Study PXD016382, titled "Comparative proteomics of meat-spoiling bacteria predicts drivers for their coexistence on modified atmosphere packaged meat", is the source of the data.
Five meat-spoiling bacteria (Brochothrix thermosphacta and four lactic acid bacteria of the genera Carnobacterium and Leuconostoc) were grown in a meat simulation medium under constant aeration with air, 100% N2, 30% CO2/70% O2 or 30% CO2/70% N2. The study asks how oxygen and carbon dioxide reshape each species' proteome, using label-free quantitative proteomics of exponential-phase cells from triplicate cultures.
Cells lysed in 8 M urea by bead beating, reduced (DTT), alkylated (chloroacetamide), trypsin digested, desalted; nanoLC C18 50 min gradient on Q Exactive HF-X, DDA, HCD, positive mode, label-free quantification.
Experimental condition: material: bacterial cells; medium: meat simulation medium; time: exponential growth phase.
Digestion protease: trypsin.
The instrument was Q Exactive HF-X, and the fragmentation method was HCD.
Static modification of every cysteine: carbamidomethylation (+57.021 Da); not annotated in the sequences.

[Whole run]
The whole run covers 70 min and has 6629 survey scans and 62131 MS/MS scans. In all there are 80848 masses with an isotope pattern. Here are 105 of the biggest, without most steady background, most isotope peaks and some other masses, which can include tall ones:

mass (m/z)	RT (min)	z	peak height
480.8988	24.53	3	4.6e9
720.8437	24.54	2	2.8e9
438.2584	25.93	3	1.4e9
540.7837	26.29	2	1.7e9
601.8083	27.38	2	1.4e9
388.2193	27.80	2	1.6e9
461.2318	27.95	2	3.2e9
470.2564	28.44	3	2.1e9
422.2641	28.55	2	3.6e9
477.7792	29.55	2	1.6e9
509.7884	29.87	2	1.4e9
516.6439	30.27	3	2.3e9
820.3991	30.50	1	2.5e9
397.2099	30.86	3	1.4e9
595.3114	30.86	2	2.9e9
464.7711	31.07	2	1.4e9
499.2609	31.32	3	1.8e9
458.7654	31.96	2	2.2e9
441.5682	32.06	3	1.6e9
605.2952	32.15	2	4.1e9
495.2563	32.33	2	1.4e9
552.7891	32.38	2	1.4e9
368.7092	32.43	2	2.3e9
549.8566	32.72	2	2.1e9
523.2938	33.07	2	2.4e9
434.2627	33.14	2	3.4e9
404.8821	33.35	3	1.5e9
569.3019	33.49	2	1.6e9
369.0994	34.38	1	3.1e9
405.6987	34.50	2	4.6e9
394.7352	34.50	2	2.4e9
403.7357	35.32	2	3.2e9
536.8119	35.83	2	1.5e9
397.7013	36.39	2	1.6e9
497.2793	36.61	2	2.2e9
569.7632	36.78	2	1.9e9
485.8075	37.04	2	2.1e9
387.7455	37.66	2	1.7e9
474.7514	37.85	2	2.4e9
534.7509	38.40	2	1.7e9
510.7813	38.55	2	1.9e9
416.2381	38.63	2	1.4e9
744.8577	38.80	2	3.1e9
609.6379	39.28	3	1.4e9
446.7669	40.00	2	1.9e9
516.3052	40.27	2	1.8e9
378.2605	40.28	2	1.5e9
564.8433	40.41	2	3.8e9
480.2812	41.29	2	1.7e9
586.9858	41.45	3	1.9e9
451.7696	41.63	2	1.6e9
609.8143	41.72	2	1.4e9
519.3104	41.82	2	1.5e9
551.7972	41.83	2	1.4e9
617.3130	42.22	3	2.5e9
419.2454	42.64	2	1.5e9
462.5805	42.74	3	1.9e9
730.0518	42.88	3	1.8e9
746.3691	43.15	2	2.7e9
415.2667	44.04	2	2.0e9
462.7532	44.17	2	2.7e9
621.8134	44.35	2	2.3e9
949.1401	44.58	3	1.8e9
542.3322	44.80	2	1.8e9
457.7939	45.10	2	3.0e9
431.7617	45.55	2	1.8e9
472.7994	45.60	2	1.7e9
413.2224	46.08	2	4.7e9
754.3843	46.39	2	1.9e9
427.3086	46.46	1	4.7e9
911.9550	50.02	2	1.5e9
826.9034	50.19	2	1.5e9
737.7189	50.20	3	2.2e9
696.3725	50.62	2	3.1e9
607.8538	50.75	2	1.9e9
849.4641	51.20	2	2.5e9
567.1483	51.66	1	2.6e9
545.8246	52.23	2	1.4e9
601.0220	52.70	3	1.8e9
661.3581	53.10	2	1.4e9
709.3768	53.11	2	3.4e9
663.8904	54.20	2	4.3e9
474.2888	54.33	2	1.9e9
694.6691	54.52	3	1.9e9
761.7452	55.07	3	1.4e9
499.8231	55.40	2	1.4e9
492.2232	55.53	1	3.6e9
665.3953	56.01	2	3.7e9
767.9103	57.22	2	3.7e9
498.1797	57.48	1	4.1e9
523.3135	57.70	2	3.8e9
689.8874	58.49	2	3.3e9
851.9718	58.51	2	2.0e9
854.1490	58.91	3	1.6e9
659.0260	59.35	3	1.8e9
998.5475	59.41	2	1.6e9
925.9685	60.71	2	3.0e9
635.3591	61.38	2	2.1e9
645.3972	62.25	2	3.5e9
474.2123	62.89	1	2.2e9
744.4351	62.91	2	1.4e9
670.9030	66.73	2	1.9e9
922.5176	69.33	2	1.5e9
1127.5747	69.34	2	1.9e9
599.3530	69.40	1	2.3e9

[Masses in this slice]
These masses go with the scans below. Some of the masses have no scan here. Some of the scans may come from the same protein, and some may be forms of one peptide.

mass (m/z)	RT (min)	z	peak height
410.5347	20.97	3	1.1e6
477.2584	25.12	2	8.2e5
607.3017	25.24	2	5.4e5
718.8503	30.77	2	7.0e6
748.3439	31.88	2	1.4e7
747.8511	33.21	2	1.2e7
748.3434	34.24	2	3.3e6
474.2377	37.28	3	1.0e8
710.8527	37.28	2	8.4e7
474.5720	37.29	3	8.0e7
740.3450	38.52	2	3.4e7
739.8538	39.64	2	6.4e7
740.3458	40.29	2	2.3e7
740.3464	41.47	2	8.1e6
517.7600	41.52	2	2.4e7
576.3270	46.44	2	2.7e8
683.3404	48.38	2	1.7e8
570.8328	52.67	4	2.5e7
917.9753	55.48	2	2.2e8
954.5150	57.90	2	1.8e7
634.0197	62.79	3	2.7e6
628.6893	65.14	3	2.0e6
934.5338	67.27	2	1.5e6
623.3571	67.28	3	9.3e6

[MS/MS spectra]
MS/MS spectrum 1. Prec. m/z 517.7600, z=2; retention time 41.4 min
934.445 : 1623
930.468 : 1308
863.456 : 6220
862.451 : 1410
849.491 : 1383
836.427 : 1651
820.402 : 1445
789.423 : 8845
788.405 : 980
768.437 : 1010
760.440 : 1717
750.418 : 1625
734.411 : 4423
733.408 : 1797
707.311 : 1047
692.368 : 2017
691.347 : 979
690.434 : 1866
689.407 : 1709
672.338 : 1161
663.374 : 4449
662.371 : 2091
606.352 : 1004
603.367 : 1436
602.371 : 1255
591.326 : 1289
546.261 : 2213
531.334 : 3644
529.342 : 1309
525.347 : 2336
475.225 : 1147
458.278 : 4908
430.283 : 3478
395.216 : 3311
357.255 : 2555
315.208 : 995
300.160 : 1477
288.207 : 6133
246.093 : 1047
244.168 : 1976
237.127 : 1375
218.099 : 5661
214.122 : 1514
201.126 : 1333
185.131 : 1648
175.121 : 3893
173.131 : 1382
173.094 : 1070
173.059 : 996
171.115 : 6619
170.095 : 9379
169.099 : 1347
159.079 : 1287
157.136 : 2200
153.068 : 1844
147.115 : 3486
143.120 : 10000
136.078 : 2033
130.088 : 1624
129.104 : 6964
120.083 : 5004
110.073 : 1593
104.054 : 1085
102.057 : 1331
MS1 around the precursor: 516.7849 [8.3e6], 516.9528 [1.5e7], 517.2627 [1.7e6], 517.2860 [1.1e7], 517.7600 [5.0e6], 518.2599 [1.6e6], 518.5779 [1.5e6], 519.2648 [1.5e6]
Best candidate: NMPTFEAPK
ID confidence: 98%
Labelled peaks: y7 at 789.423 | y1-H2O at 129.104 | a2 at 218.099 | immonium F at 120.083 | y1 at 147.115 | y7²⁺ at 395.216 | int. PTFEA at 546.261 | y6 at 692.368 | y2 at 244.168 | y1-NH3 at 130.088 | immonium E at 102.057 | y5 at 591.326 | int. PTFE at 475.225 | immonium M at 104.054 | b2 at 246.093 | y3 at 315.208

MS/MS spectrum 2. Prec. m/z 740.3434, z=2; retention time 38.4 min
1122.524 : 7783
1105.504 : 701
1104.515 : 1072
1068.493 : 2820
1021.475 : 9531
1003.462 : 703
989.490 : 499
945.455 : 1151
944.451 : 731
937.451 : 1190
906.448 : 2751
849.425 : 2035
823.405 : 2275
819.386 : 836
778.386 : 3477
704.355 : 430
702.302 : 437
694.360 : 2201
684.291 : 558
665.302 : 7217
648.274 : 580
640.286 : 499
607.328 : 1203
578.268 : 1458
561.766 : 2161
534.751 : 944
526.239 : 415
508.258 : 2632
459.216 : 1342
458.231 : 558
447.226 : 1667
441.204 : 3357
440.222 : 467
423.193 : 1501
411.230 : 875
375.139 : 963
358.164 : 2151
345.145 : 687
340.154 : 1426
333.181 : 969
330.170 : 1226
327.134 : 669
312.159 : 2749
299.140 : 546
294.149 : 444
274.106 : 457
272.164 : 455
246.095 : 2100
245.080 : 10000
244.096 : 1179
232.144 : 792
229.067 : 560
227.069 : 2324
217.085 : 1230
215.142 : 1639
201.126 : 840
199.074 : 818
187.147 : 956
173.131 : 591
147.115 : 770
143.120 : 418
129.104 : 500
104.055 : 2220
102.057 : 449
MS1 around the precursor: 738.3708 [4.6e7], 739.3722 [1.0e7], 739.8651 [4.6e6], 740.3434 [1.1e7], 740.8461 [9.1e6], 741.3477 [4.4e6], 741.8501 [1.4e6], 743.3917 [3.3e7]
Best candidate: EDITN(+0.98)GAISMNGEK
ID confidence: 99%
Labelled peaks: b2 at 245.080 | y10 at 1021.475 | y11 at 1122.524 | y6 at 665.302 | y7 at 778.386 | b4-H2O at 441.204 | y9 at 906.448 | b2-H2O at 227.069 | immonium M at 104.055 | y11²⁺ at 561.766 | b3 at 358.164 | int. MN at 246.095 | y8 at 849.425 | y4 at 447.226 | int. IT at 215.142 | y5 at 578.268 | b3-H2O at 340.154 | b4 at 459.216 | a2 at 217.085 | a3 at 330.170 | int. N(+0.98)GA at 244.096 | y11-H2O at 1104.515 | y3 at 333.181 | int. IT-CO at 187.147 | int. IS at 201.126 | y1 at 147.115 | y10-H2O at 1003.462 | y11-NH3 at 1105.504 | int. TN(+0.98)GA at 345.145 | int. IS-CO at 173.131 | y6-NH3 at 648.274 | b7-H2O at 684.291 | y1-H2O at 129.104 | int. TN(+0.98)G at 274.106 | int. AIS at 272.164 | a1 at 102.057 | b7 at 702.302

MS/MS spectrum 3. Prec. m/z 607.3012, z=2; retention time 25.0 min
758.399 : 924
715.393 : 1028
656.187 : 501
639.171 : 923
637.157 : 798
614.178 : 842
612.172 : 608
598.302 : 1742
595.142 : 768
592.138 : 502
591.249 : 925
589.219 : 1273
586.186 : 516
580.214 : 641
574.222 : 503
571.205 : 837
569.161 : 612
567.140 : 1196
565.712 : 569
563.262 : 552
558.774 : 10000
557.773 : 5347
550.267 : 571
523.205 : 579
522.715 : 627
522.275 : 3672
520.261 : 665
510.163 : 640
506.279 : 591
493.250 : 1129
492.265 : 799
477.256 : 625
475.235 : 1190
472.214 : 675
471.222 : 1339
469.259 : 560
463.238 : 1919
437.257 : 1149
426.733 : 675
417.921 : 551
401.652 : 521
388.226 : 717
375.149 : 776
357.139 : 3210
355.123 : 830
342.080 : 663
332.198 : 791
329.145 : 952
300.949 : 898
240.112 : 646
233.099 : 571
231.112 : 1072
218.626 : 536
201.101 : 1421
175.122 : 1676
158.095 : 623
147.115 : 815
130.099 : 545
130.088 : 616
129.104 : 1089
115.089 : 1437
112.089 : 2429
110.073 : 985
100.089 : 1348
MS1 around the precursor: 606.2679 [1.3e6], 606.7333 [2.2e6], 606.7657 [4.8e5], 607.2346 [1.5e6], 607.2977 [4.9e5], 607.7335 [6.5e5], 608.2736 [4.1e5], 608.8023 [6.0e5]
Best candidate: EMTHFVHGQK
ID confidence: 90%
Labelled peaks: precursor-H2O²⁺ at 598.302 | y1-H2O at 129.104 | y6 at 715.393 | immonium H at 110.073 | y1 at 147.115 | y3 at 332.198 | y7²⁺ at 426.733 | y8²⁺ at 477.256 | y1-NH3 at 130.088 | a2 at 233.099 | y4 at 469.259

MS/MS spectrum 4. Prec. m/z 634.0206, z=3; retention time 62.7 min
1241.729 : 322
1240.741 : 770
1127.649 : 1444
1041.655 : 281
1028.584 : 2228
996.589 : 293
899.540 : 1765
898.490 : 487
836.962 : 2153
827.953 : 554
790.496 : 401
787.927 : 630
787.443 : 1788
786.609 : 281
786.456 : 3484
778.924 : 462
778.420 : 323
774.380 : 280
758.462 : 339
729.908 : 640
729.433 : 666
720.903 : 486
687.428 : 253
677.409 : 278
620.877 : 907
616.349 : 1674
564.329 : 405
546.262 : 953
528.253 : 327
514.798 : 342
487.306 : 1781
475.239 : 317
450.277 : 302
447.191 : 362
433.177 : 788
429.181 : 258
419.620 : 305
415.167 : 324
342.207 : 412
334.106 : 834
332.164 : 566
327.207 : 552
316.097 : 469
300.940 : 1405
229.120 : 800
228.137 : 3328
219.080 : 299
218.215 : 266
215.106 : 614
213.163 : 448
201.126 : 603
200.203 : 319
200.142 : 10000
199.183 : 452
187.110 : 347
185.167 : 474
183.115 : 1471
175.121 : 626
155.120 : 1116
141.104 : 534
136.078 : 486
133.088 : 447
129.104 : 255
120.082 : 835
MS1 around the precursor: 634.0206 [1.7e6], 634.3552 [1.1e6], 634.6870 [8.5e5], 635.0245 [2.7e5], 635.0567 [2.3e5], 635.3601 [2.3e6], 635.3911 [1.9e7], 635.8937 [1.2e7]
Best candidate: NIVDW(+31.99)LVELGIEPSKR
ID confidence: 90%
Labelled peaks: a2 at 200.142 | y7 at 786.456 | b2 at 228.137 | y9 at 1028.584 | y14²⁺ at 836.962 | y4 at 487.306 | y8 at 899.540 | y5 at 616.349 | y10 at 1127.649 | int. IVDW(+31.99) at 546.262 | y11²⁺ at 620.877 | int. DW(+31.99) at 334.106 | int. VE at 229.120 | int. VDW(+31.99) at 433.177 | y11 at 1240.741 | y6 at 729.433 | y12²⁺ at 729.908 | y1 at 175.121 | int. VD at 215.106 | int. VE-CO at 201.126 | int. W(+31.99)L at 332.164 | y14-H2O²⁺ at 827.953 | b3 at 327.207 | y12-H2O²⁺ at 720.903 | int. IV-CO at 185.167 | y13-H2O²⁺ M+1 at 778.924 | int. IV at 213.163 | int. LVE at 342.207 | y10²⁺ at 564.329 | int. DW(+31.99)L at 447.191 | int. VD-CO at 187.110 | y9²⁺ at 514.798 | y13-H2O²⁺ at 778.420 | y8²⁺ at 450.277

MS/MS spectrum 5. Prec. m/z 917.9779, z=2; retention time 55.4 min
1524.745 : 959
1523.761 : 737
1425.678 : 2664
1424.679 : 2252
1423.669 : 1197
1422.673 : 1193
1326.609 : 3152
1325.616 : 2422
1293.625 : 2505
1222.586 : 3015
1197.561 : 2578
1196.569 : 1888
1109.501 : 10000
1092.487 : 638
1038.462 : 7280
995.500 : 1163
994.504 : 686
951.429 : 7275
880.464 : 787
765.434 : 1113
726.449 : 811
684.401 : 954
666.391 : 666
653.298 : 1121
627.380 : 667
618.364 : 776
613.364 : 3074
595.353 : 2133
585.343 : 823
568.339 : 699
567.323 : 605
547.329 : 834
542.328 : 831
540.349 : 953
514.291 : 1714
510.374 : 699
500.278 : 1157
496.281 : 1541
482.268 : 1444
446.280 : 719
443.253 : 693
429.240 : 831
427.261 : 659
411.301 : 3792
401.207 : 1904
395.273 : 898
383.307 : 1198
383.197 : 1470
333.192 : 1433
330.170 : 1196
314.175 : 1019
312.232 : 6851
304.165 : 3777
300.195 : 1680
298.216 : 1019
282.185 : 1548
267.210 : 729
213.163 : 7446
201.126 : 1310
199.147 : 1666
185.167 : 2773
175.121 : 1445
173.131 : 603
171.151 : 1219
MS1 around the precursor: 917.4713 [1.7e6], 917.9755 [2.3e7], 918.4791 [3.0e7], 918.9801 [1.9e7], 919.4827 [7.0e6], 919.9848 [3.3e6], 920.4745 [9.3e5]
Best candidate: VLSLEAIASPSNSFDER
ID confidence: 99%
Labelled peaks: y10 at 1109.501 | b2 at 213.163 | y9 at 1038.462 | y8 at 951.429 | y2 at 304.165 | b6 at 613.364 | y11 at 1222.586 | a2 at 185.167 | y12 at 1293.625 | b6-H2O at 595.353 | int. SLEA at 401.207 | b3 at 300.195 | b3-H2O at 282.185 | y1 at 175.121 | int. LS at 201.126 | y13 M+1 at 1423.669 | int. SLE at 330.170 | y13 at 1422.673 | y5 at 653.298 | int. LEA at 314.175 | b4-H2O at 395.273 | b5 at 542.328 | b7 at 726.449 | int. LSLE at 443.253 | int. LEAI at 427.261 | int. LS-CO at 173.131
Probable second peptide in the scan: VLVVVESDNDFATLSAR, 2+, precursor 917.99. Ions: b3 at 312.232 | y3 at 333.192 | b4 at 411.301 | y4 at 446.280 | b5 at 510.374 | y5 at 547.329 | y6 at 618.364 | y7 at 765.434 | y8 at 880.464 | y9 at 994.504 | y11 at 1196.569 | y12 at 1325.616 | y13 at 1424.679 | y14 at 1523.761

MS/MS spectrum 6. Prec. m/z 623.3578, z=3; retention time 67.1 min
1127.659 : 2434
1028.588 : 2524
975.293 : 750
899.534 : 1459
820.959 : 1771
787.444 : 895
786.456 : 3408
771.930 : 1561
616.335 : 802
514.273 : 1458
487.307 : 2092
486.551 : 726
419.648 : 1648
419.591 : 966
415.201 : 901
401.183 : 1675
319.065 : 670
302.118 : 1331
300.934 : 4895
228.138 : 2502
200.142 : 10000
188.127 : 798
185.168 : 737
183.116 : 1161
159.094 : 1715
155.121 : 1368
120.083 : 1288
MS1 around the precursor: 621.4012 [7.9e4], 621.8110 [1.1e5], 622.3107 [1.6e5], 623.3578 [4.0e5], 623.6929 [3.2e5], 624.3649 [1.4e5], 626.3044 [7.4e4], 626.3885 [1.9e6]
Compared with scan 4, this peptide measures about 31.99 Da lighter. The peaks in common include scan 4's b2, y4, y5, y7, y8, y9 and y10. Moved by the same mass, divided by the ion's charge: scan 4's y14²⁺ to 820.959.
Best candidate: NIVDWLVELGIEPSKR
ID confidence: 90%
Labelled peaks: a2 at 200.142 | y7 at 786.456 | y9 at 1028.588 | b2 at 228.138 | y10 at 1127.659 | y4 at 487.307 | y14²⁺ at 820.959 | immonium W at 159.094 | y8 at 899.534 | int. IVDW at 514.273 | int. DW at 302.118 | int. DWL at 415.201 | y5 at 616.335

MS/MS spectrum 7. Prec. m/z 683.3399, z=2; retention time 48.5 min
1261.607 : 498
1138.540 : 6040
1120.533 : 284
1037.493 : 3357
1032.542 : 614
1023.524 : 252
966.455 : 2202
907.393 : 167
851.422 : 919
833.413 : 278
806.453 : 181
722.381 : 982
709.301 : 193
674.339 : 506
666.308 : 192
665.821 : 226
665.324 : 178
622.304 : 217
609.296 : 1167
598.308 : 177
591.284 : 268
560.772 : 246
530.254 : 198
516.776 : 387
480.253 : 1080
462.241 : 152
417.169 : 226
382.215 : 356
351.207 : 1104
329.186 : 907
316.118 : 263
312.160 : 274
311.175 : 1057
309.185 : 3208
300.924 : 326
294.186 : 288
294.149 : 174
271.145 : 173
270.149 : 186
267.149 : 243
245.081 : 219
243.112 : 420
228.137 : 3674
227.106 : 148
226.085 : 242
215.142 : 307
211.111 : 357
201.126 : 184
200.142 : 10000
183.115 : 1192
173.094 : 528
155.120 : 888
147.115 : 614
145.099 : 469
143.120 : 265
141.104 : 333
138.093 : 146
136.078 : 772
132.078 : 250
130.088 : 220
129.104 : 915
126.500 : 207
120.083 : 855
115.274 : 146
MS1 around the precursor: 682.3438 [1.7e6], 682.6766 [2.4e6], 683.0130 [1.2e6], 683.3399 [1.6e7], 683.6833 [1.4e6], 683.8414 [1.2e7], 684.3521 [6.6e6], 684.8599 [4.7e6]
Best candidate: NLTADEIEEGFK
ID confidence: 99%
Labelled peaks: a2 at 200.142 | y10 at 1138.540 | b2 at 228.137 | y9 at 1037.493 | y8 at 966.455 | y5 at 609.296 | y3 at 351.207 | y4 at 480.253 | b3-H2O at 311.175 | y6 at 722.381 | y7 at 851.422 | y1-H2O at 129.104 | b3 at 329.186 | immonium F at 120.083 | y1 at 147.115 | int. TA at 173.094 | precursor-H2O²⁺ at 674.339 | int. TA-CO at 145.099 | b2-NH3 at 211.111 | b4-H2O at 382.215 | int. LT at 215.142 | y2 at 294.186 | y10-H2O at 1120.533 | y7-H2O at 833.413 | b3-NH3 at 312.160 | y5-H2O at 591.284 | int. ADE at 316.118 | y10-H2O²⁺ at 560.772 | int. TADE at 417.169 | y1-NH3 at 130.088 | int. DE at 245.081 | y4-H2O at 462.241

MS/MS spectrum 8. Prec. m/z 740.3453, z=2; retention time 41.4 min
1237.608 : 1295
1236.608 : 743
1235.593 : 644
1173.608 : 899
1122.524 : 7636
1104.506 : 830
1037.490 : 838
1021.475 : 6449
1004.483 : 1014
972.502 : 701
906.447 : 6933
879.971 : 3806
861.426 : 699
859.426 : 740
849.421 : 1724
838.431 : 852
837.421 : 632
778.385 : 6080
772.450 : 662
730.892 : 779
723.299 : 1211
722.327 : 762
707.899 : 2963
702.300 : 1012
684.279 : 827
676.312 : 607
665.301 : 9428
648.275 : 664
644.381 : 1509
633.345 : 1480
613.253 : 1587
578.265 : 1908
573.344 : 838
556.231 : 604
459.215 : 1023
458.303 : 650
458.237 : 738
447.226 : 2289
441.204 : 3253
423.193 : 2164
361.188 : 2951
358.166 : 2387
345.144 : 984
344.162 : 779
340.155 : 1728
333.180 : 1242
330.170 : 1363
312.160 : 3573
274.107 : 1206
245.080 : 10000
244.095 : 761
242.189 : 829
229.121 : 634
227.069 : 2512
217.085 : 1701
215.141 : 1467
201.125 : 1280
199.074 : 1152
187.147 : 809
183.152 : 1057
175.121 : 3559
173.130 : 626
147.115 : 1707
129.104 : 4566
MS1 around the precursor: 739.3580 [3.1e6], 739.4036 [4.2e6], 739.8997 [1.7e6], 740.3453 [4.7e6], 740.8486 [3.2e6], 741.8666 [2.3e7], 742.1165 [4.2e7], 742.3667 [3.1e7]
Same precursor as scan 2, but 3 min later. Recurring here: scan 2's y4, y5, y6, y7, y8, y9, y10 and y11.
Best candidate: EDITN(+0.98)GAISMNGEK
ID confidence: 99%
Labelled peaks: b2 at 245.080 | y6 at 665.301 | y11 at 1122.524 | y9 at 906.447 | y10 at 1021.475 | y7 at 778.385 | y1-H2O at 129.104 | b4-H2O at 441.204 | b2-H2O at 227.069 | b3 at 358.166 | y4 at 447.226 | y5 at 578.265 | b3-H2O at 340.155 | y8 at 849.421 | y1 at 147.115 | a2 at 217.085 | b6-H2O at 613.253 | int. IT at 215.141 | a3 at 330.170 | int. IS at 201.125 | y3 at 333.180 | int. TN(+0.98)G at 274.107 | b4 at 459.215 | b7 at 702.300 | int. TN(+0.98)GA at 345.144 | y11-H2O at 1104.506 | int. IT-CO at 187.147 | int. N(+0.98)GA at 244.095 | y6-NH3 at 648.275 | int. DI at 229.121 | int. IS-CO at 173.130 | b5-H2O at 556.231

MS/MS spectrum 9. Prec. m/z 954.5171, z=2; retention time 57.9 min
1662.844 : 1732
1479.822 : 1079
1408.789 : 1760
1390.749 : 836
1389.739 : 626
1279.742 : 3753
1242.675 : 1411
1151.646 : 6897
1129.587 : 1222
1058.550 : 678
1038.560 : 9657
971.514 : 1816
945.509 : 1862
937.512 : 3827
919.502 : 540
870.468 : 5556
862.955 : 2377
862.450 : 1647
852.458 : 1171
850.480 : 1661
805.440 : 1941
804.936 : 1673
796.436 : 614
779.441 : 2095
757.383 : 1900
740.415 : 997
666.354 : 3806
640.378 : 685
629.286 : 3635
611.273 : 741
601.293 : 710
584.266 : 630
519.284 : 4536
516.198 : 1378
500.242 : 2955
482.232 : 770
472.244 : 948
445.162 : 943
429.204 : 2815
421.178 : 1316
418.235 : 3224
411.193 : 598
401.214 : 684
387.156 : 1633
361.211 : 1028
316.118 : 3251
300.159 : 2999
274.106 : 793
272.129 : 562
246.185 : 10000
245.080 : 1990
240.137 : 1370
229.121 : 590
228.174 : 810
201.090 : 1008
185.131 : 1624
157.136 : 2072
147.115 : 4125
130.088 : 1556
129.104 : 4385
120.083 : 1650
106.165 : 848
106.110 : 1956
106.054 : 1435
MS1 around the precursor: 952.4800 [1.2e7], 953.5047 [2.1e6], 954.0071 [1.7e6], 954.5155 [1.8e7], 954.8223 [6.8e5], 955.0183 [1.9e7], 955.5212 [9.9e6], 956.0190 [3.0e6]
Best candidate: ALDEAEKITSALFTGDVK
ID confidence: 99%
Labelled peaks: y2 at 246.185 | y10 at 1038.560 | y11 at 1151.646 | b8 at 870.468 | y5 at 519.284 | y1-H2O at 129.104 | y1 at 147.115 | y9 at 937.512 | y6 at 666.354 | y12 at 1279.742 | b6 at 629.286 | int. DEA at 316.118 | y4 at 418.235 | b3 at 300.159 | b5 at 500.242 | b4 at 429.204 | y16²⁺ M+1 at 862.955 | y7 at 779.441 | a2 at 157.136 | int. DE at 245.080 | y15²⁺ M+1 at 805.440 | b7 at 757.383 | precursor-H2O²⁺ at 945.509 | b9 at 971.514 | y13 at 1408.789 | b16 at 1662.844 | y15²⁺ at 804.936 | y8 at 850.480 | immonium F at 120.083 | y16²⁺ at 862.450 | b2 at 185.131 | y1-NH3 at 130.088 | b12 at 1242.675 | int. FTGD at 421.178 | b11 at 1129.587 | b8-H2O at 852.458 | y14 at 1479.822 | y3 at 361.211 | int. EA at 201.090 | y14²⁺ at 740.415 | a5 at 472.244 | int. DEAE at 445.162 | b13 M+1 at 1390.749 | y2-H2O at 228.174 | int. TGD at 274.106 | b5-H2O at 482.232 | b6-H2O at 611.273 | a6 at 601.293 | y12²⁺ at 640.378 | b10 at 1058.550 | b13 at 1389.739 | b4-H2O at 411.193 | int. LD at 229.121 | int. GDV at 272.129 | y9-H2O at 919.502

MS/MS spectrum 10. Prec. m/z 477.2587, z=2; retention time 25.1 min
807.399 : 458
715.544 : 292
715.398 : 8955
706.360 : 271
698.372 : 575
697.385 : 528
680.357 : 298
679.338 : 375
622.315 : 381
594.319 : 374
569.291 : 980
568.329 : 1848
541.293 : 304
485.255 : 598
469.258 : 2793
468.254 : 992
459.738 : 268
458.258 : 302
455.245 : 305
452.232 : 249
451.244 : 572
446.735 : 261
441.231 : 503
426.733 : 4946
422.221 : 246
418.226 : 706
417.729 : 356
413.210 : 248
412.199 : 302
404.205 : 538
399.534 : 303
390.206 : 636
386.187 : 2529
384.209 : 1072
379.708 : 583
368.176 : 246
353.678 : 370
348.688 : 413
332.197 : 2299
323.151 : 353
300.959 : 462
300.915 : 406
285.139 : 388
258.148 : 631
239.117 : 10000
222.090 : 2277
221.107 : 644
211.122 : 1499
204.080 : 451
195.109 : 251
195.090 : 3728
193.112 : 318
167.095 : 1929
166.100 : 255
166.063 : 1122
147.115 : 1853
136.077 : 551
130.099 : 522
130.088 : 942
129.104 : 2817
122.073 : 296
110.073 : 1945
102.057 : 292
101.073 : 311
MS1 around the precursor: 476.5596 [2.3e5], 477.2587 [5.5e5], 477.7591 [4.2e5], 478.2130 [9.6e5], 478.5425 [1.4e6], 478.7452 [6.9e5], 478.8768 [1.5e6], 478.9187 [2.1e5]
Against scan 3, the neutral mass is about 260.09 Da lighter. Recurring here: that scan's y1, y3, y4, y6 and y7²⁺.
Best candidate: THFVHGQK
ID confidence: 99%
Labelled peaks: b2 at 239.117 | y6 at 715.398 | y7²⁺ at 426.733 | int. HG at 195.090 | y1-H2O at 129.104 | y4 at 469.258 | b3 at 386.187 | y3 at 332.197 | immonium H at 110.073 | int. HG-CO at 167.095 | y1 at 147.115 | y5 at 568.329 | a2 at 211.122 | int. HFV at 384.209 | precursor-H2O²⁺ at 468.254 | y1-NH3 at 130.088 | b2-H2O at 221.107 | y2-NH3 at 258.148 | b4 at 485.255 | y6-NH3 at 698.372 | y4-H2O at 451.244 | b7²⁺ at 404.205 | int. FVHG at 441.231 | b7 at 807.399 | int. HF at 285.139 | b5 at 622.315 | b6 at 679.338 | a5 at 594.319 | int. HGQ at 323.151 | immonium Q at 101.073 | y4-NH3 at 452.232 | int. VHGQ at 422.221 | b3-H2O at 368.176

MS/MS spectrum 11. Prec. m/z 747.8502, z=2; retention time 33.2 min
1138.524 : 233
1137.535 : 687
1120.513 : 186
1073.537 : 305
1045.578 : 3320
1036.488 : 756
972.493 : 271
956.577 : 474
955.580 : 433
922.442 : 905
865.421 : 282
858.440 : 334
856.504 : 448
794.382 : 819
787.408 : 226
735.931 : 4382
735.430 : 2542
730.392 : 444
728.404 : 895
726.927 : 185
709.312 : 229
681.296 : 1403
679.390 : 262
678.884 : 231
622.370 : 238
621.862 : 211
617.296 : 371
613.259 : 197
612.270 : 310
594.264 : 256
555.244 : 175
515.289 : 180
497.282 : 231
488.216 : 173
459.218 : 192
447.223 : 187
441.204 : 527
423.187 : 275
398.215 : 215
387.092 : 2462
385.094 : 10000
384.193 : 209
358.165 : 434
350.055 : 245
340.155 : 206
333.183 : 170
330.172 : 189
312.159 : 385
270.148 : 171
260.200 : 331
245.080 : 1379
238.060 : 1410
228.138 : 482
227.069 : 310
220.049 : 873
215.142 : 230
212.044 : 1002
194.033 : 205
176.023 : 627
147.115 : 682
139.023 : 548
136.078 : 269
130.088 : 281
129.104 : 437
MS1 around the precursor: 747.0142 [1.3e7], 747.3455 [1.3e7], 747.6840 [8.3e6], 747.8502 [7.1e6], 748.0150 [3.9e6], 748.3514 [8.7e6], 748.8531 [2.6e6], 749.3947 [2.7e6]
Compared with scan 8, this peptide measures about 15.01 Da heavier. The peaks in common include that scan's b2, b3, b4, y1, y3 and y4. Shifted by that mass: scan 8's y10 to 1036.488, y11 to 1137.535.
Best candidate: EDITNGAISM(+15.99)NGEK
ID confidence: 99%
Labelled peaks: y6 at 681.296 | b2 at 245.080 | y9 at 922.442 | y7 at 794.382 | y10 at 1036.488 | y11 at 1137.535 | y1 at 147.115 | b4-H2O at 441.204 | y1-H2O at 129.104 | b3 at 358.165 | y12-NH3²⁺ at 617.296 | y9-CH4SO at 858.440 | b6-H2O at 612.270 | b2-H2O at 227.069 | y11-CH4SO at 1073.537 | y8 at 865.421 | y1-NH3 at 130.088 | y10-CH4SO at 972.493 | y5 at 594.264 | b3-H2O at 340.155 | b6-NH3 at 613.259 | b4 at 459.218 | a3 at 330.172 | y4 at 447.223 | y11-NH3 at 1120.513 | b5-H2O at 555.244 | y3 at 333.183

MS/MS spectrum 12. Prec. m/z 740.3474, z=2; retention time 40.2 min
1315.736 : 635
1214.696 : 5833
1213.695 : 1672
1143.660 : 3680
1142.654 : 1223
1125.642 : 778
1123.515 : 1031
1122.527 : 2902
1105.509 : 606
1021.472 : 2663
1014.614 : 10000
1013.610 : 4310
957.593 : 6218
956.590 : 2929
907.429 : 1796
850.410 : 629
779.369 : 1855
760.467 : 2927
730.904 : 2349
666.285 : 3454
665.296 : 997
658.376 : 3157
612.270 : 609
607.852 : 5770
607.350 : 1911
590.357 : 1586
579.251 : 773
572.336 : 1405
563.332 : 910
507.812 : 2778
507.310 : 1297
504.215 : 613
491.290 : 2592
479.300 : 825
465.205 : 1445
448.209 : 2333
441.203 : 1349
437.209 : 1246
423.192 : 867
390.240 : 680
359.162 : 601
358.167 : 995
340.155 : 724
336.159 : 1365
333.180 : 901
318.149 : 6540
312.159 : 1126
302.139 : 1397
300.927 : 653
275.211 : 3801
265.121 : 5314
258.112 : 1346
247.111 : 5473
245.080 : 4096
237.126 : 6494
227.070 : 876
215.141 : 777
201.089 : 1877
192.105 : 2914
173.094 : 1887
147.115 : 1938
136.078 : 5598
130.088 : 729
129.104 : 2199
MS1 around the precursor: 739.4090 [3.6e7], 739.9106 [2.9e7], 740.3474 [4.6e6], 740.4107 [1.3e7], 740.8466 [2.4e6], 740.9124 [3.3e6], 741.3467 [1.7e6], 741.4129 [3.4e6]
The same precursor as scan 8. A modification may sit on another residue here, which would move the fragments between the two sites. Recurring here: scan 8's b2, b3, y1, y3, y10 and y11.
Best candidate: EDITNGAISMN(+0.98)GEK
ID confidence: 99%
Labelled peaks: b2 at 245.080 | y6 at 666.285 | y11 at 1122.527 | y10 at 1021.472 | y4 at 448.209 | y1-H2O at 129.104 | y1 at 147.115 | y7 at 779.369 | y9 at 907.429 | b4-H2O at 441.203 | b3 at 358.167 | y3 at 333.180 | b2-H2O at 227.070 | y5 at 579.251 | y1-NH3 at 130.088 | b3-H2O at 340.155 | y8 at 850.410 | b6-H2O at 612.270

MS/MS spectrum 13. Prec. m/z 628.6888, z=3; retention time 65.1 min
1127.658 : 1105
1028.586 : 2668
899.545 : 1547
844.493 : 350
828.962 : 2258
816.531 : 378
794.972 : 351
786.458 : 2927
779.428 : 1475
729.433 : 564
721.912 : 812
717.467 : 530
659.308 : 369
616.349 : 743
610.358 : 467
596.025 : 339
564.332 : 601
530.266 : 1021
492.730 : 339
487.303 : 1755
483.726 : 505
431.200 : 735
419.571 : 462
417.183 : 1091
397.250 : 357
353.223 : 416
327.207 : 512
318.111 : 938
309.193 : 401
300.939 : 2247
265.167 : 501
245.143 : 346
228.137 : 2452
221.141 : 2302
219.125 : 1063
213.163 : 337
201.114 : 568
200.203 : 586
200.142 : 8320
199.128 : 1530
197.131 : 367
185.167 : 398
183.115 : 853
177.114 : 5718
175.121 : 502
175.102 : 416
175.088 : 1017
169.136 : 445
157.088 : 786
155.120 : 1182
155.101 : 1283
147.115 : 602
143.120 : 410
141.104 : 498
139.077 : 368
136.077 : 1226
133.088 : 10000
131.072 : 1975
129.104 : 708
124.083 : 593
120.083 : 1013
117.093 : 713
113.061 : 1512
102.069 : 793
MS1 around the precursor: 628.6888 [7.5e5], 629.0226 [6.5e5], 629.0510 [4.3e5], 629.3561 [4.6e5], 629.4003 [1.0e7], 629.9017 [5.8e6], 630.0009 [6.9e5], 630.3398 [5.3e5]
Compared with scan 6, the neutral mass is about 15.99 Da heavier. Recurring here: that scan's b2, y4, y5, y7, y8, y9 and y10. Moved by the same mass, divided by the ion's charge: scan 6's y14²⁺ to 828.962.
Best candidate: NIVDW(+15.99)LVELGIEPSKR
ID confidence: 75%
Close rivals: something else (prob. 25%)
Labelled peaks: a2 at 200.142 | y7 at 786.458 | y9 at 1028.586 | b2 at 228.137 | y14²⁺ at 828.962 | y4 at 487.303 | y8 at 899.545 | y13²⁺ at 779.428 | y10 at 1127.658 | int. VDW(+15.99) at 417.183 | int. IVDW(+15.99) at 530.266 | y12²⁺ at 721.912 | y5 at 616.349 | int. DW(+15.99)L at 431.200 | y10²⁺ at 564.332 | y6 at 729.433 | b3 at 327.207 | y1 at 175.121 | b3-H2O at 309.193

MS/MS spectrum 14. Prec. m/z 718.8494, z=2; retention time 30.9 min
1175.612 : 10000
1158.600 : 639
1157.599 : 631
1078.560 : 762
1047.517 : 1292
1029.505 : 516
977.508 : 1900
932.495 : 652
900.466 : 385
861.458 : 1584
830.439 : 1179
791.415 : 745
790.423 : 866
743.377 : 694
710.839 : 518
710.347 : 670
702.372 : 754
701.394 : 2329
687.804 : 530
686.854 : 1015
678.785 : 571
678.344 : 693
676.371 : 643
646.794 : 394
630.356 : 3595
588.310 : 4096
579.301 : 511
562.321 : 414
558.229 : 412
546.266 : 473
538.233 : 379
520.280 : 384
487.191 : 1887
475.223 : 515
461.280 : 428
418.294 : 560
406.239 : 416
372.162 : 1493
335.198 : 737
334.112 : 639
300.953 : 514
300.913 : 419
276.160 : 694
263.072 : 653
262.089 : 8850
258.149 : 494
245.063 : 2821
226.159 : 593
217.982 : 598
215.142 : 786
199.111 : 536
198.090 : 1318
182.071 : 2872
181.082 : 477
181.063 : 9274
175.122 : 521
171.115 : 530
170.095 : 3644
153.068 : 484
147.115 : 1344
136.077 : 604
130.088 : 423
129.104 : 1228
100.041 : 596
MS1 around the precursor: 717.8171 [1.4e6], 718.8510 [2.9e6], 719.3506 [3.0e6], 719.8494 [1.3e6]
Best candidate: NM(+15.99)PTFEAPKEEK
ID confidence: 99%
Labelled peaks: y10 at 1175.612 | b2 at 262.089 | y10²⁺ at 588.310 | y5 at 630.356 | b2-NH3 at 245.063 | y6 at 701.394 | y8 at 977.508 | y1 at 147.115 | b2-CH4SO at 198.090 | y1-H2O at 129.104 | y7 at 830.439 | precursor-CH4SO²⁺ at 686.854 | y9 at 1078.560 | y2 at 276.160 | y10-H2O M+1 at 1158.600 | y10-H2O at 1157.599 | int. PK at 226.159 | int. PT at 199.111 | int. PT-CO at 171.115 | int. PTFE at 475.223 | y10-H2O²⁺ at 579.301 | y2-H2O at 258.149 | int. PTFEA at 546.266 | y1-NH3 at 130.088
Probable second peptide in the scan: EIM(+15.99)DAANNTGSAVK, 2+, precursor 718.85. Ions: y5 at 461.280 | y7 at 676.371 | y8 at 790.423 | y9 at 861.458 | y10 at 932.495 | y11 at 1047.517

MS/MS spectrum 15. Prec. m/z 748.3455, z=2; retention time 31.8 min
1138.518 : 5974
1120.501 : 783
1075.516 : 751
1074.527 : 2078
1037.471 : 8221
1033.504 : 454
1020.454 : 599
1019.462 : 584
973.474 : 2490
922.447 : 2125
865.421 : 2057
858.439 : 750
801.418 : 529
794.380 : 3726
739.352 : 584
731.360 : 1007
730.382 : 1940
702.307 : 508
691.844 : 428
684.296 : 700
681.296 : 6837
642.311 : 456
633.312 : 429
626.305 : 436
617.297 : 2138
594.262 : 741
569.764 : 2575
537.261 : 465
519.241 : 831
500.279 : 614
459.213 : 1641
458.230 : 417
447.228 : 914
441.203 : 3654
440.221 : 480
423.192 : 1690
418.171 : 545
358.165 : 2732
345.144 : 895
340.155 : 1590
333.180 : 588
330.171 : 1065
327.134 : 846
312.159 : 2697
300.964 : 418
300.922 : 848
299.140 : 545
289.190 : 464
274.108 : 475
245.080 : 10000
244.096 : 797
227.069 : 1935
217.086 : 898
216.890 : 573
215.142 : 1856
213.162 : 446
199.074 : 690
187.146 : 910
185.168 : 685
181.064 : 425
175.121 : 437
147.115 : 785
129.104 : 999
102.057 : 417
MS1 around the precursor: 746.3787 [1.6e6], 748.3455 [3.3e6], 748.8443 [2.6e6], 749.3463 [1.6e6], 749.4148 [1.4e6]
Relative to scan 11, the neutral mass is about 0.99 Da heavier. Recurring here: that scan's y1, y3, y4, y5, y6, y7, y8 and y9. Moved by the same mass: that scan's y10 to 1037.471, y11 to 1138.518.
Best candidate: EDITN(+0.98)GAISM(+15.99)NGEK
ID confidence: 99%
Labelled peaks: b2 at 245.080 | y10 at 1037.471 | y6 at 681.296 | y11 at 1138.518 | y7 at 794.380 | b4-H2O at 441.203 | b3 at 358.165 | y11²⁺ at 569.764 | y10-CH4SO at 973.474 | y12-H2O²⁺ at 617.297 | y9 at 922.447 | y11-CH4SO at 1074.527 | y8 at 865.421 | y7-CH4SO at 730.382 | b2-H2O at 227.069 | int. IT at 215.142 | b4 at 459.213 | b3-H2O at 340.155 | a3 at 330.171 | y1-H2O at 129.104 | y4 at 447.228 | int. IT-CO at 187.146 | a2 at 217.086 | int. TN(+0.98)GA at 345.144 | y10²⁺ at 519.241 | int. N(+0.98)GA at 244.096 | y1 at 147.115 | y11-H2O at 1120.501 | y9-CH4SO at 858.439 | y5 at 594.262 | b7-H2O at 684.296 | y10-NH3 at 1020.454 | y3 at 333.180 | y10-H2O at 1019.462 | y8-CH4SO at 801.418 | b7 at 702.307 | int. TN(+0.98)G at 274.108 | y12²⁺ at 626.305 | a1 at 102.057

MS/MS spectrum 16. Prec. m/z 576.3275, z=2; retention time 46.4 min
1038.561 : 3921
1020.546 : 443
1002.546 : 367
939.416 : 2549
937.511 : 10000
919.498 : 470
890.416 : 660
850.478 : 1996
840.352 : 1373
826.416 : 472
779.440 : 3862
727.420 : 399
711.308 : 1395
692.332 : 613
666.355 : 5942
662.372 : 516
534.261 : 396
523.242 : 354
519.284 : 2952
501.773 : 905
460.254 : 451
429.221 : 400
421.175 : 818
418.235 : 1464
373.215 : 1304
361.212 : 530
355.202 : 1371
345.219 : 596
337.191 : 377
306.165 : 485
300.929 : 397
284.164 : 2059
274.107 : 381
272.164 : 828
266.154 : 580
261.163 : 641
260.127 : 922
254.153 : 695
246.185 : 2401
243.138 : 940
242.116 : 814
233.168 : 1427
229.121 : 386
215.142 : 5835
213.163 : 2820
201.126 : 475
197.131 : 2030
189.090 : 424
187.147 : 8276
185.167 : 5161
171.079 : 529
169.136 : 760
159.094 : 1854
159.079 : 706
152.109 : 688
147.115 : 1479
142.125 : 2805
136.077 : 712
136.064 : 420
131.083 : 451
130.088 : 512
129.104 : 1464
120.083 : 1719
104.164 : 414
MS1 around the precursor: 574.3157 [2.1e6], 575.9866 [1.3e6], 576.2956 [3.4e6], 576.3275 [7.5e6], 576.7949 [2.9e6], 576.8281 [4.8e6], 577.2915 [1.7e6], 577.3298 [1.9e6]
Relative to scan 9, this peptide measures about 756.38 Da lighter. The peaks in common include scan 9's y3, y4, y5, y6, y7, y8, y9 and y10. Moved by the same mass: that scan's b9 to 215.142 (b2 here), b11 to 373.215 (b4 here).
Best candidate: ITSALFTGDVK
ID confidence: 99%
Labelled peaks: y9 at 937.511 | a2 at 187.147 | y6 at 666.355 | b2 at 215.142 | y10 at 1038.561 | y7 at 779.440 | y5 at 519.284 | y2 at 246.185 | b3-H2O at 284.164 | b2-H2O at 197.131 | y8 at 850.478 | immonium F at 120.083 | y1 at 147.115 | y1-H2O at 129.104 | y4 at 418.235 | int. LF-CO at 233.168 | b4-H2O at 355.202 | b4 at 373.215 | int. TSA at 260.127 | int. SAL at 272.164 | int. FTGD at 421.175 | int. TSA-H2O at 242.116 | int. SA at 159.079 | int. SAL-H2O at 254.153 | int. LF at 261.163 | a4 at 345.219 | y3 at 361.212 | int. TS-H2O at 171.079 | y1-NH3 at 130.088 | y9-H2O at 919.498 | int. SA-CO at 131.083 | y9-H2O²⁺ at 460.254 | y10-H2O at 1020.546 | int. TS at 189.090 | int. TGD at 274.107
Probable second peptide in the scan: VIVEGMNMMK, 2+, precursor 576.29. Ions: b2 at 213.163 | y4 at 523.242 | y6 at 711.308 | y7 at 840.352 | y8 at 939.416

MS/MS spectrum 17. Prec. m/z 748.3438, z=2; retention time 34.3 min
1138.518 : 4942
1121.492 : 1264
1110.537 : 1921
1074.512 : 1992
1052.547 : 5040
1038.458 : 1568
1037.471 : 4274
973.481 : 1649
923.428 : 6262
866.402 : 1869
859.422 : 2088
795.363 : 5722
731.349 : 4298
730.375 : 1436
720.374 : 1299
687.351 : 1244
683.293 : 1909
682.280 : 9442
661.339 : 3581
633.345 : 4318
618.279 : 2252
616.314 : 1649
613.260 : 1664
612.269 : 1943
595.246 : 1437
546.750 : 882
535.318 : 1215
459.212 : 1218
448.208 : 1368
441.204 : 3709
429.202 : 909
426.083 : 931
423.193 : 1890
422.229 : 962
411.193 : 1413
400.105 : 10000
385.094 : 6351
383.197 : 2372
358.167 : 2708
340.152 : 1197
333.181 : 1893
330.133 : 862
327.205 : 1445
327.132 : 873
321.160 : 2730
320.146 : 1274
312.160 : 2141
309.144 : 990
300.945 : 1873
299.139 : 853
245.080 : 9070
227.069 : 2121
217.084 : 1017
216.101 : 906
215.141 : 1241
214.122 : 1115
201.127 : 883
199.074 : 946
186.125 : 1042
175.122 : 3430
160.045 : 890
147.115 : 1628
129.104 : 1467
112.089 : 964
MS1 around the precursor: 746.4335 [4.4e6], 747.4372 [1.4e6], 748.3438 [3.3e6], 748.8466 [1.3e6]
The same precursor as scan 15, but 2 min later. A modification may sit on another residue here, which would move the fragments between the two sites. The peaks in common include scan 15's b2, b3, b4, y1, y3, y10 and y11.
Best candidate: EDITNGAISM(+15.99)N(+0.98)GEK
ID confidence: 99%
Labelled peaks: y6 at 682.280 | b2 at 245.080 | y9 at 923.428 | y7 at 795.363 | y11 at 1138.518 | y10 at 1037.471 | b4-H2O at 441.204 | b3 at 358.167 | y6-CH4SO at 618.279 | b2-H2O at 227.069 | y9-CH4SO at 859.422 | y11-CH4SO at 1074.512 | b6-H2O at 612.269 | y3 at 333.181 | y8 at 866.402 | y1 at 147.115 | y1-H2O at 129.104 | y5 at 595.246 | y4 at 448.208 | y11-NH3 at 1121.492 | int. IT at 215.141 | b4 at 459.212 | b3-H2O at 340.152 | a2 at 217.084 | int. TN at 216.101 | int. IS at 201.127

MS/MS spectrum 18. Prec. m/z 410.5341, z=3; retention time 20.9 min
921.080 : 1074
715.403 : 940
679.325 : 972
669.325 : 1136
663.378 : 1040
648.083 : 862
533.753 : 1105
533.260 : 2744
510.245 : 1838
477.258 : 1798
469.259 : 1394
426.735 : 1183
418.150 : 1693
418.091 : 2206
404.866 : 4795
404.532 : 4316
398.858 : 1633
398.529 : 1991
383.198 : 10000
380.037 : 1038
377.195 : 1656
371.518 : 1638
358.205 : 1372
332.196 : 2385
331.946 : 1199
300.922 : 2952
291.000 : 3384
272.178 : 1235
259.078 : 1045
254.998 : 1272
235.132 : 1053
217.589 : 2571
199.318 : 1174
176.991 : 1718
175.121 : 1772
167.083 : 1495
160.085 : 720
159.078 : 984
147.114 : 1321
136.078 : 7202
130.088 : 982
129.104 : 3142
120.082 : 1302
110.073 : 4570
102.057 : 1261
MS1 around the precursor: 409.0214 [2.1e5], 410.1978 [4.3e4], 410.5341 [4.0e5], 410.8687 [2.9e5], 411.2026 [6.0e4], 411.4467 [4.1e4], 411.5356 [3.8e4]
Compared with scan 3, the neutral mass is about 15.99 Da heavier. Recurring here: scan 3's y1, y3, y4, y6, y7²⁺ and y8²⁺.
Best candidate: EM(+15.99)THFVHGQK
ID confidence: 99%
Labelled peaks: precursor-NH3³⁺ at 404.866 | immonium H at 110.073 | precursor-H2O³⁺ at 404.532 | y1-H2O at 129.104 | y3 at 332.196 | y8²⁺ at 477.258 | y4 at 469.259 | y6²⁺ at 358.205 | y1 at 147.114 | immonium F at 120.082 | a1 at 102.057 | y7²⁺ at 426.735 | y4²⁺ at 235.132 | b2-H2O at 259.078 | y1-NH3 at 130.088 | y6 at 715.403

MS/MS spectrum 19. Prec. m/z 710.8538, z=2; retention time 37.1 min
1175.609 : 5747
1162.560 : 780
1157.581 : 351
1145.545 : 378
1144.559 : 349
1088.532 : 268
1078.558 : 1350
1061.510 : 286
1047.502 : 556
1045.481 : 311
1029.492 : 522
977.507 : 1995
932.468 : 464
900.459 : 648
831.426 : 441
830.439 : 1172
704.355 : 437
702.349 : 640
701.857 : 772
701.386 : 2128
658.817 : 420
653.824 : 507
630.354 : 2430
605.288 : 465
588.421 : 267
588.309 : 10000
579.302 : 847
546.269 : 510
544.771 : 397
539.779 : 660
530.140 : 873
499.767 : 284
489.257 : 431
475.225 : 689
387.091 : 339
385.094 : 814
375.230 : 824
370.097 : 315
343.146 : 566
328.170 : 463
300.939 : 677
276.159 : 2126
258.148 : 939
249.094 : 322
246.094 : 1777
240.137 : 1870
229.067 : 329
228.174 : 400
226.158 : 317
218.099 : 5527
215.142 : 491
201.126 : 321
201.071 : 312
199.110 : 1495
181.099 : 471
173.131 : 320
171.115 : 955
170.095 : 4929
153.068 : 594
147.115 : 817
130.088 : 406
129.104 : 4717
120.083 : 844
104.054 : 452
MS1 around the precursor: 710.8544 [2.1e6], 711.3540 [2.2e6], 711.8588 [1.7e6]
Compared with scan 14, the neutral mass is about 15.99 Da lighter. Recurring here: scan 14's y2, y5, y6, y7, y8, y9, y10 and y10²⁺. Shifted by that mass: scan 14's b2 to 246.094.
Best candidate: NMPTFEAPKEEK
ID confidence: 99%
Labelled peaks: y10²⁺ at 588.309 | y10 at 1175.609 | a2 at 218.099 | y1-H2O at 129.104 | y5 at 630.354 | y6 at 701.386 | y2 at 276.159 | y8 at 977.507 | b2 at 246.094 | int. PT at 199.110 | y9 at 1078.558 | y7 at 830.439 | int. PT-CO at 171.115 | y2-H2O at 258.148 | y10-H2O²⁺ at 579.302 | immonium F at 120.083 | y1 at 147.115 | int. PTFE at 475.225 | y9²⁺ at 539.779 | b3 at 343.146 | y11²⁺ at 653.824 | int. PT-H2O at 181.099 | immonium M at 104.054 | y8²⁺ at 489.257 | y1-NH3 at 130.088 | b10 at 1145.545 | b2-NH3 at 229.067 | int. PK at 226.158

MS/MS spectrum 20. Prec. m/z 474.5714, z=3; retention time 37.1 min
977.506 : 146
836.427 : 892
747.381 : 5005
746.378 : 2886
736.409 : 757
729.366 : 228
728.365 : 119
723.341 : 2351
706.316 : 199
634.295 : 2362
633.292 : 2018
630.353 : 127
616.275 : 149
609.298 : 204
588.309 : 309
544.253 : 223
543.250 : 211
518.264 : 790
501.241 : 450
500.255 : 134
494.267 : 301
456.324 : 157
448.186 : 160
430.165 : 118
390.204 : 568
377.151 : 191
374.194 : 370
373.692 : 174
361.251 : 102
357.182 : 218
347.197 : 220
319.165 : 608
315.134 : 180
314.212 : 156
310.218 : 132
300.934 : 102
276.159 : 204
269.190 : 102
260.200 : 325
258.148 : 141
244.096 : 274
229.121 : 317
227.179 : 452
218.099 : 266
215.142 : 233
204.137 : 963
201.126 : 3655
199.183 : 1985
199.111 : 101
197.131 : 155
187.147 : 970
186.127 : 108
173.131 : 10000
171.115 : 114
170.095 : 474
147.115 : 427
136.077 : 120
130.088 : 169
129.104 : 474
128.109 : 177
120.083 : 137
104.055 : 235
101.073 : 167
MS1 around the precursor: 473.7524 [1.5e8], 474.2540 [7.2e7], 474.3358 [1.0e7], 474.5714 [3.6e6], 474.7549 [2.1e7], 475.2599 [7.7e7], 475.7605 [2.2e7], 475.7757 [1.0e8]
Best candidate: NMPTFEAPKEEK isolated at M+1
ID confidence: 80%
Close rivals: something else (prob. 20%)
Labelled peaks: y1-H2O at 129.104 | y1 at 147.115 | y10²⁺ at 588.309 | a2 at 218.099 | immonium M at 104.055 | y2 at 276.159 | y1-NH3 at 130.088 | y8 at 977.506 | y2-H2O at 258.148 | immonium F at 120.083 | y5 at 630.353

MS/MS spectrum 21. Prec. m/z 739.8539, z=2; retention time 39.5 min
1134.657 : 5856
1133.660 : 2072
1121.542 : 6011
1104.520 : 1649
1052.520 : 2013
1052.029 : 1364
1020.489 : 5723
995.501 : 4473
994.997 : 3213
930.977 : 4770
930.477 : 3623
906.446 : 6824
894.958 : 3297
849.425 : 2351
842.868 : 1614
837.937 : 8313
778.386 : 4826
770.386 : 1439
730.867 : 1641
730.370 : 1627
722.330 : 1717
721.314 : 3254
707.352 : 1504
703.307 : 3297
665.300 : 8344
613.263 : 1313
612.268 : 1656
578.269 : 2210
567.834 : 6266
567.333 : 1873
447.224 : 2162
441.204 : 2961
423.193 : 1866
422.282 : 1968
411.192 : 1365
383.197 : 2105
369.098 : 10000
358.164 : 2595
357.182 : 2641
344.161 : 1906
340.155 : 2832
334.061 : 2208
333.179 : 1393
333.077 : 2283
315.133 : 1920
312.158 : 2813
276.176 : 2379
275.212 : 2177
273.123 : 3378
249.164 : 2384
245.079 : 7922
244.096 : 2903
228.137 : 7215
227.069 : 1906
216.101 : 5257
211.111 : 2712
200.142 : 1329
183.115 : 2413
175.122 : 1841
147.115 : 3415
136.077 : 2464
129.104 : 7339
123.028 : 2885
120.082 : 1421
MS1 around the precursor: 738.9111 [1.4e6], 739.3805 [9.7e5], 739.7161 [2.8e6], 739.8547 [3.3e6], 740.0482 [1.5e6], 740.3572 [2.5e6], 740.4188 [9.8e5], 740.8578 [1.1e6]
Relative to scan 2, this peptide measures about 0.98 Da lighter. Shared peaks include scan 2's y1, y3, y4, y5, y6, y7, y8 and y9. Moved by the same mass: scan 2's y10 to 1020.489, y11 to 1121.542.
Best candidate: EDITNGAISMNGEK
ID confidence: 99%
Labelled peaks: y6 at 665.300 | b2 at 245.079 | y1-H2O at 129.104 | y9 at 906.446 | y11 at 1121.542 | y10 at 1020.489 | y7 at 778.386 | y1 at 147.115 | int. TNG at 273.123 | b4-H2O at 441.204 | b3-H2O at 340.155 | b3 at 358.164 | y8 at 849.425 | y5 at 578.269 | y4 at 447.224 | b2-H2O at 227.069 | int. TNGA at 344.161 | b6-H2O at 612.268 | y11-NH3 at 1104.520 | y3 at 333.179 | b6-NH3 at 613.263

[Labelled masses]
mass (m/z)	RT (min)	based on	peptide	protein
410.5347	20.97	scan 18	EM(+15.99)THFVHGQK	tyrS
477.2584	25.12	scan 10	THFVHGQK	tyrS
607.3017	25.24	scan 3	EMTHFVHGQK	tyrS
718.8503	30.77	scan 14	NM(+15.99)PTFEAPKEEK	tyrS
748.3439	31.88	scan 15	EDITN(+0.98)GAISM(+15.99)NGEK	tyrS
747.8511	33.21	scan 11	EDITNGAISM(+15.99)NGEK	tyrS
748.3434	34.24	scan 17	EDITNGAISM(+15.99)N(+0.98)GEK	tyrS
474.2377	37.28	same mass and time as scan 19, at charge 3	NMPTFEAPKEEK	tyrS
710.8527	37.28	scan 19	NMPTFEAPKEEK	tyrS
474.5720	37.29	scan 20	NMPTFEAPKEEK isolated at M+1 (uncertain)	tyrS, if the peptide is right
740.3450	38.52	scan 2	EDITN(+0.98)GAISMNGEK	tyrS
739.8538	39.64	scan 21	EDITNGAISMNGEK	tyrS
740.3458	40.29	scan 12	EDITNGAISMN(+0.98)GEK	tyrS
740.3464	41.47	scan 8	EDITN(+0.98)GAISMNGEK	tyrS
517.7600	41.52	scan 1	NMPTFEAPK	tyrS
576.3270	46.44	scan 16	ITSALFTGDVK	tyrS
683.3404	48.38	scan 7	NLTADEIEEGFK	tyrS
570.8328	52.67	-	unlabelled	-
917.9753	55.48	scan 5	VLSLEAIASPSNSFDER	tyrS
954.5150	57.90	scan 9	ALDEAEKITSALFTGDVK	tyrS
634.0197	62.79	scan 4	NIVDW(+31.99)LVELGIEPSKR	tyrS
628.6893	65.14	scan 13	NIVDW(+15.99)LVELGIEPSKR (uncertain)	tyrS, if the peptide is right
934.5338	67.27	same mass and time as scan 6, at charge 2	NIVDWLVELGIEPSKR	tyrS
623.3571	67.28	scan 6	NIVDWLVELGIEPSKR	tyrS

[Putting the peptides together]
- Scans 1, 2, 3, 4, 5, 6, 7, 8, 9, 10, 11, 12, 14, 15, 16, 17, 18, 19 and 21: 10 peptides of Tyrosine--tRNA ligase (tyrS, A0AAW9JQI6). These scans cover residues 301-368 and 372-402 of its 419 residues. Scans 13 and 20 may belong here too.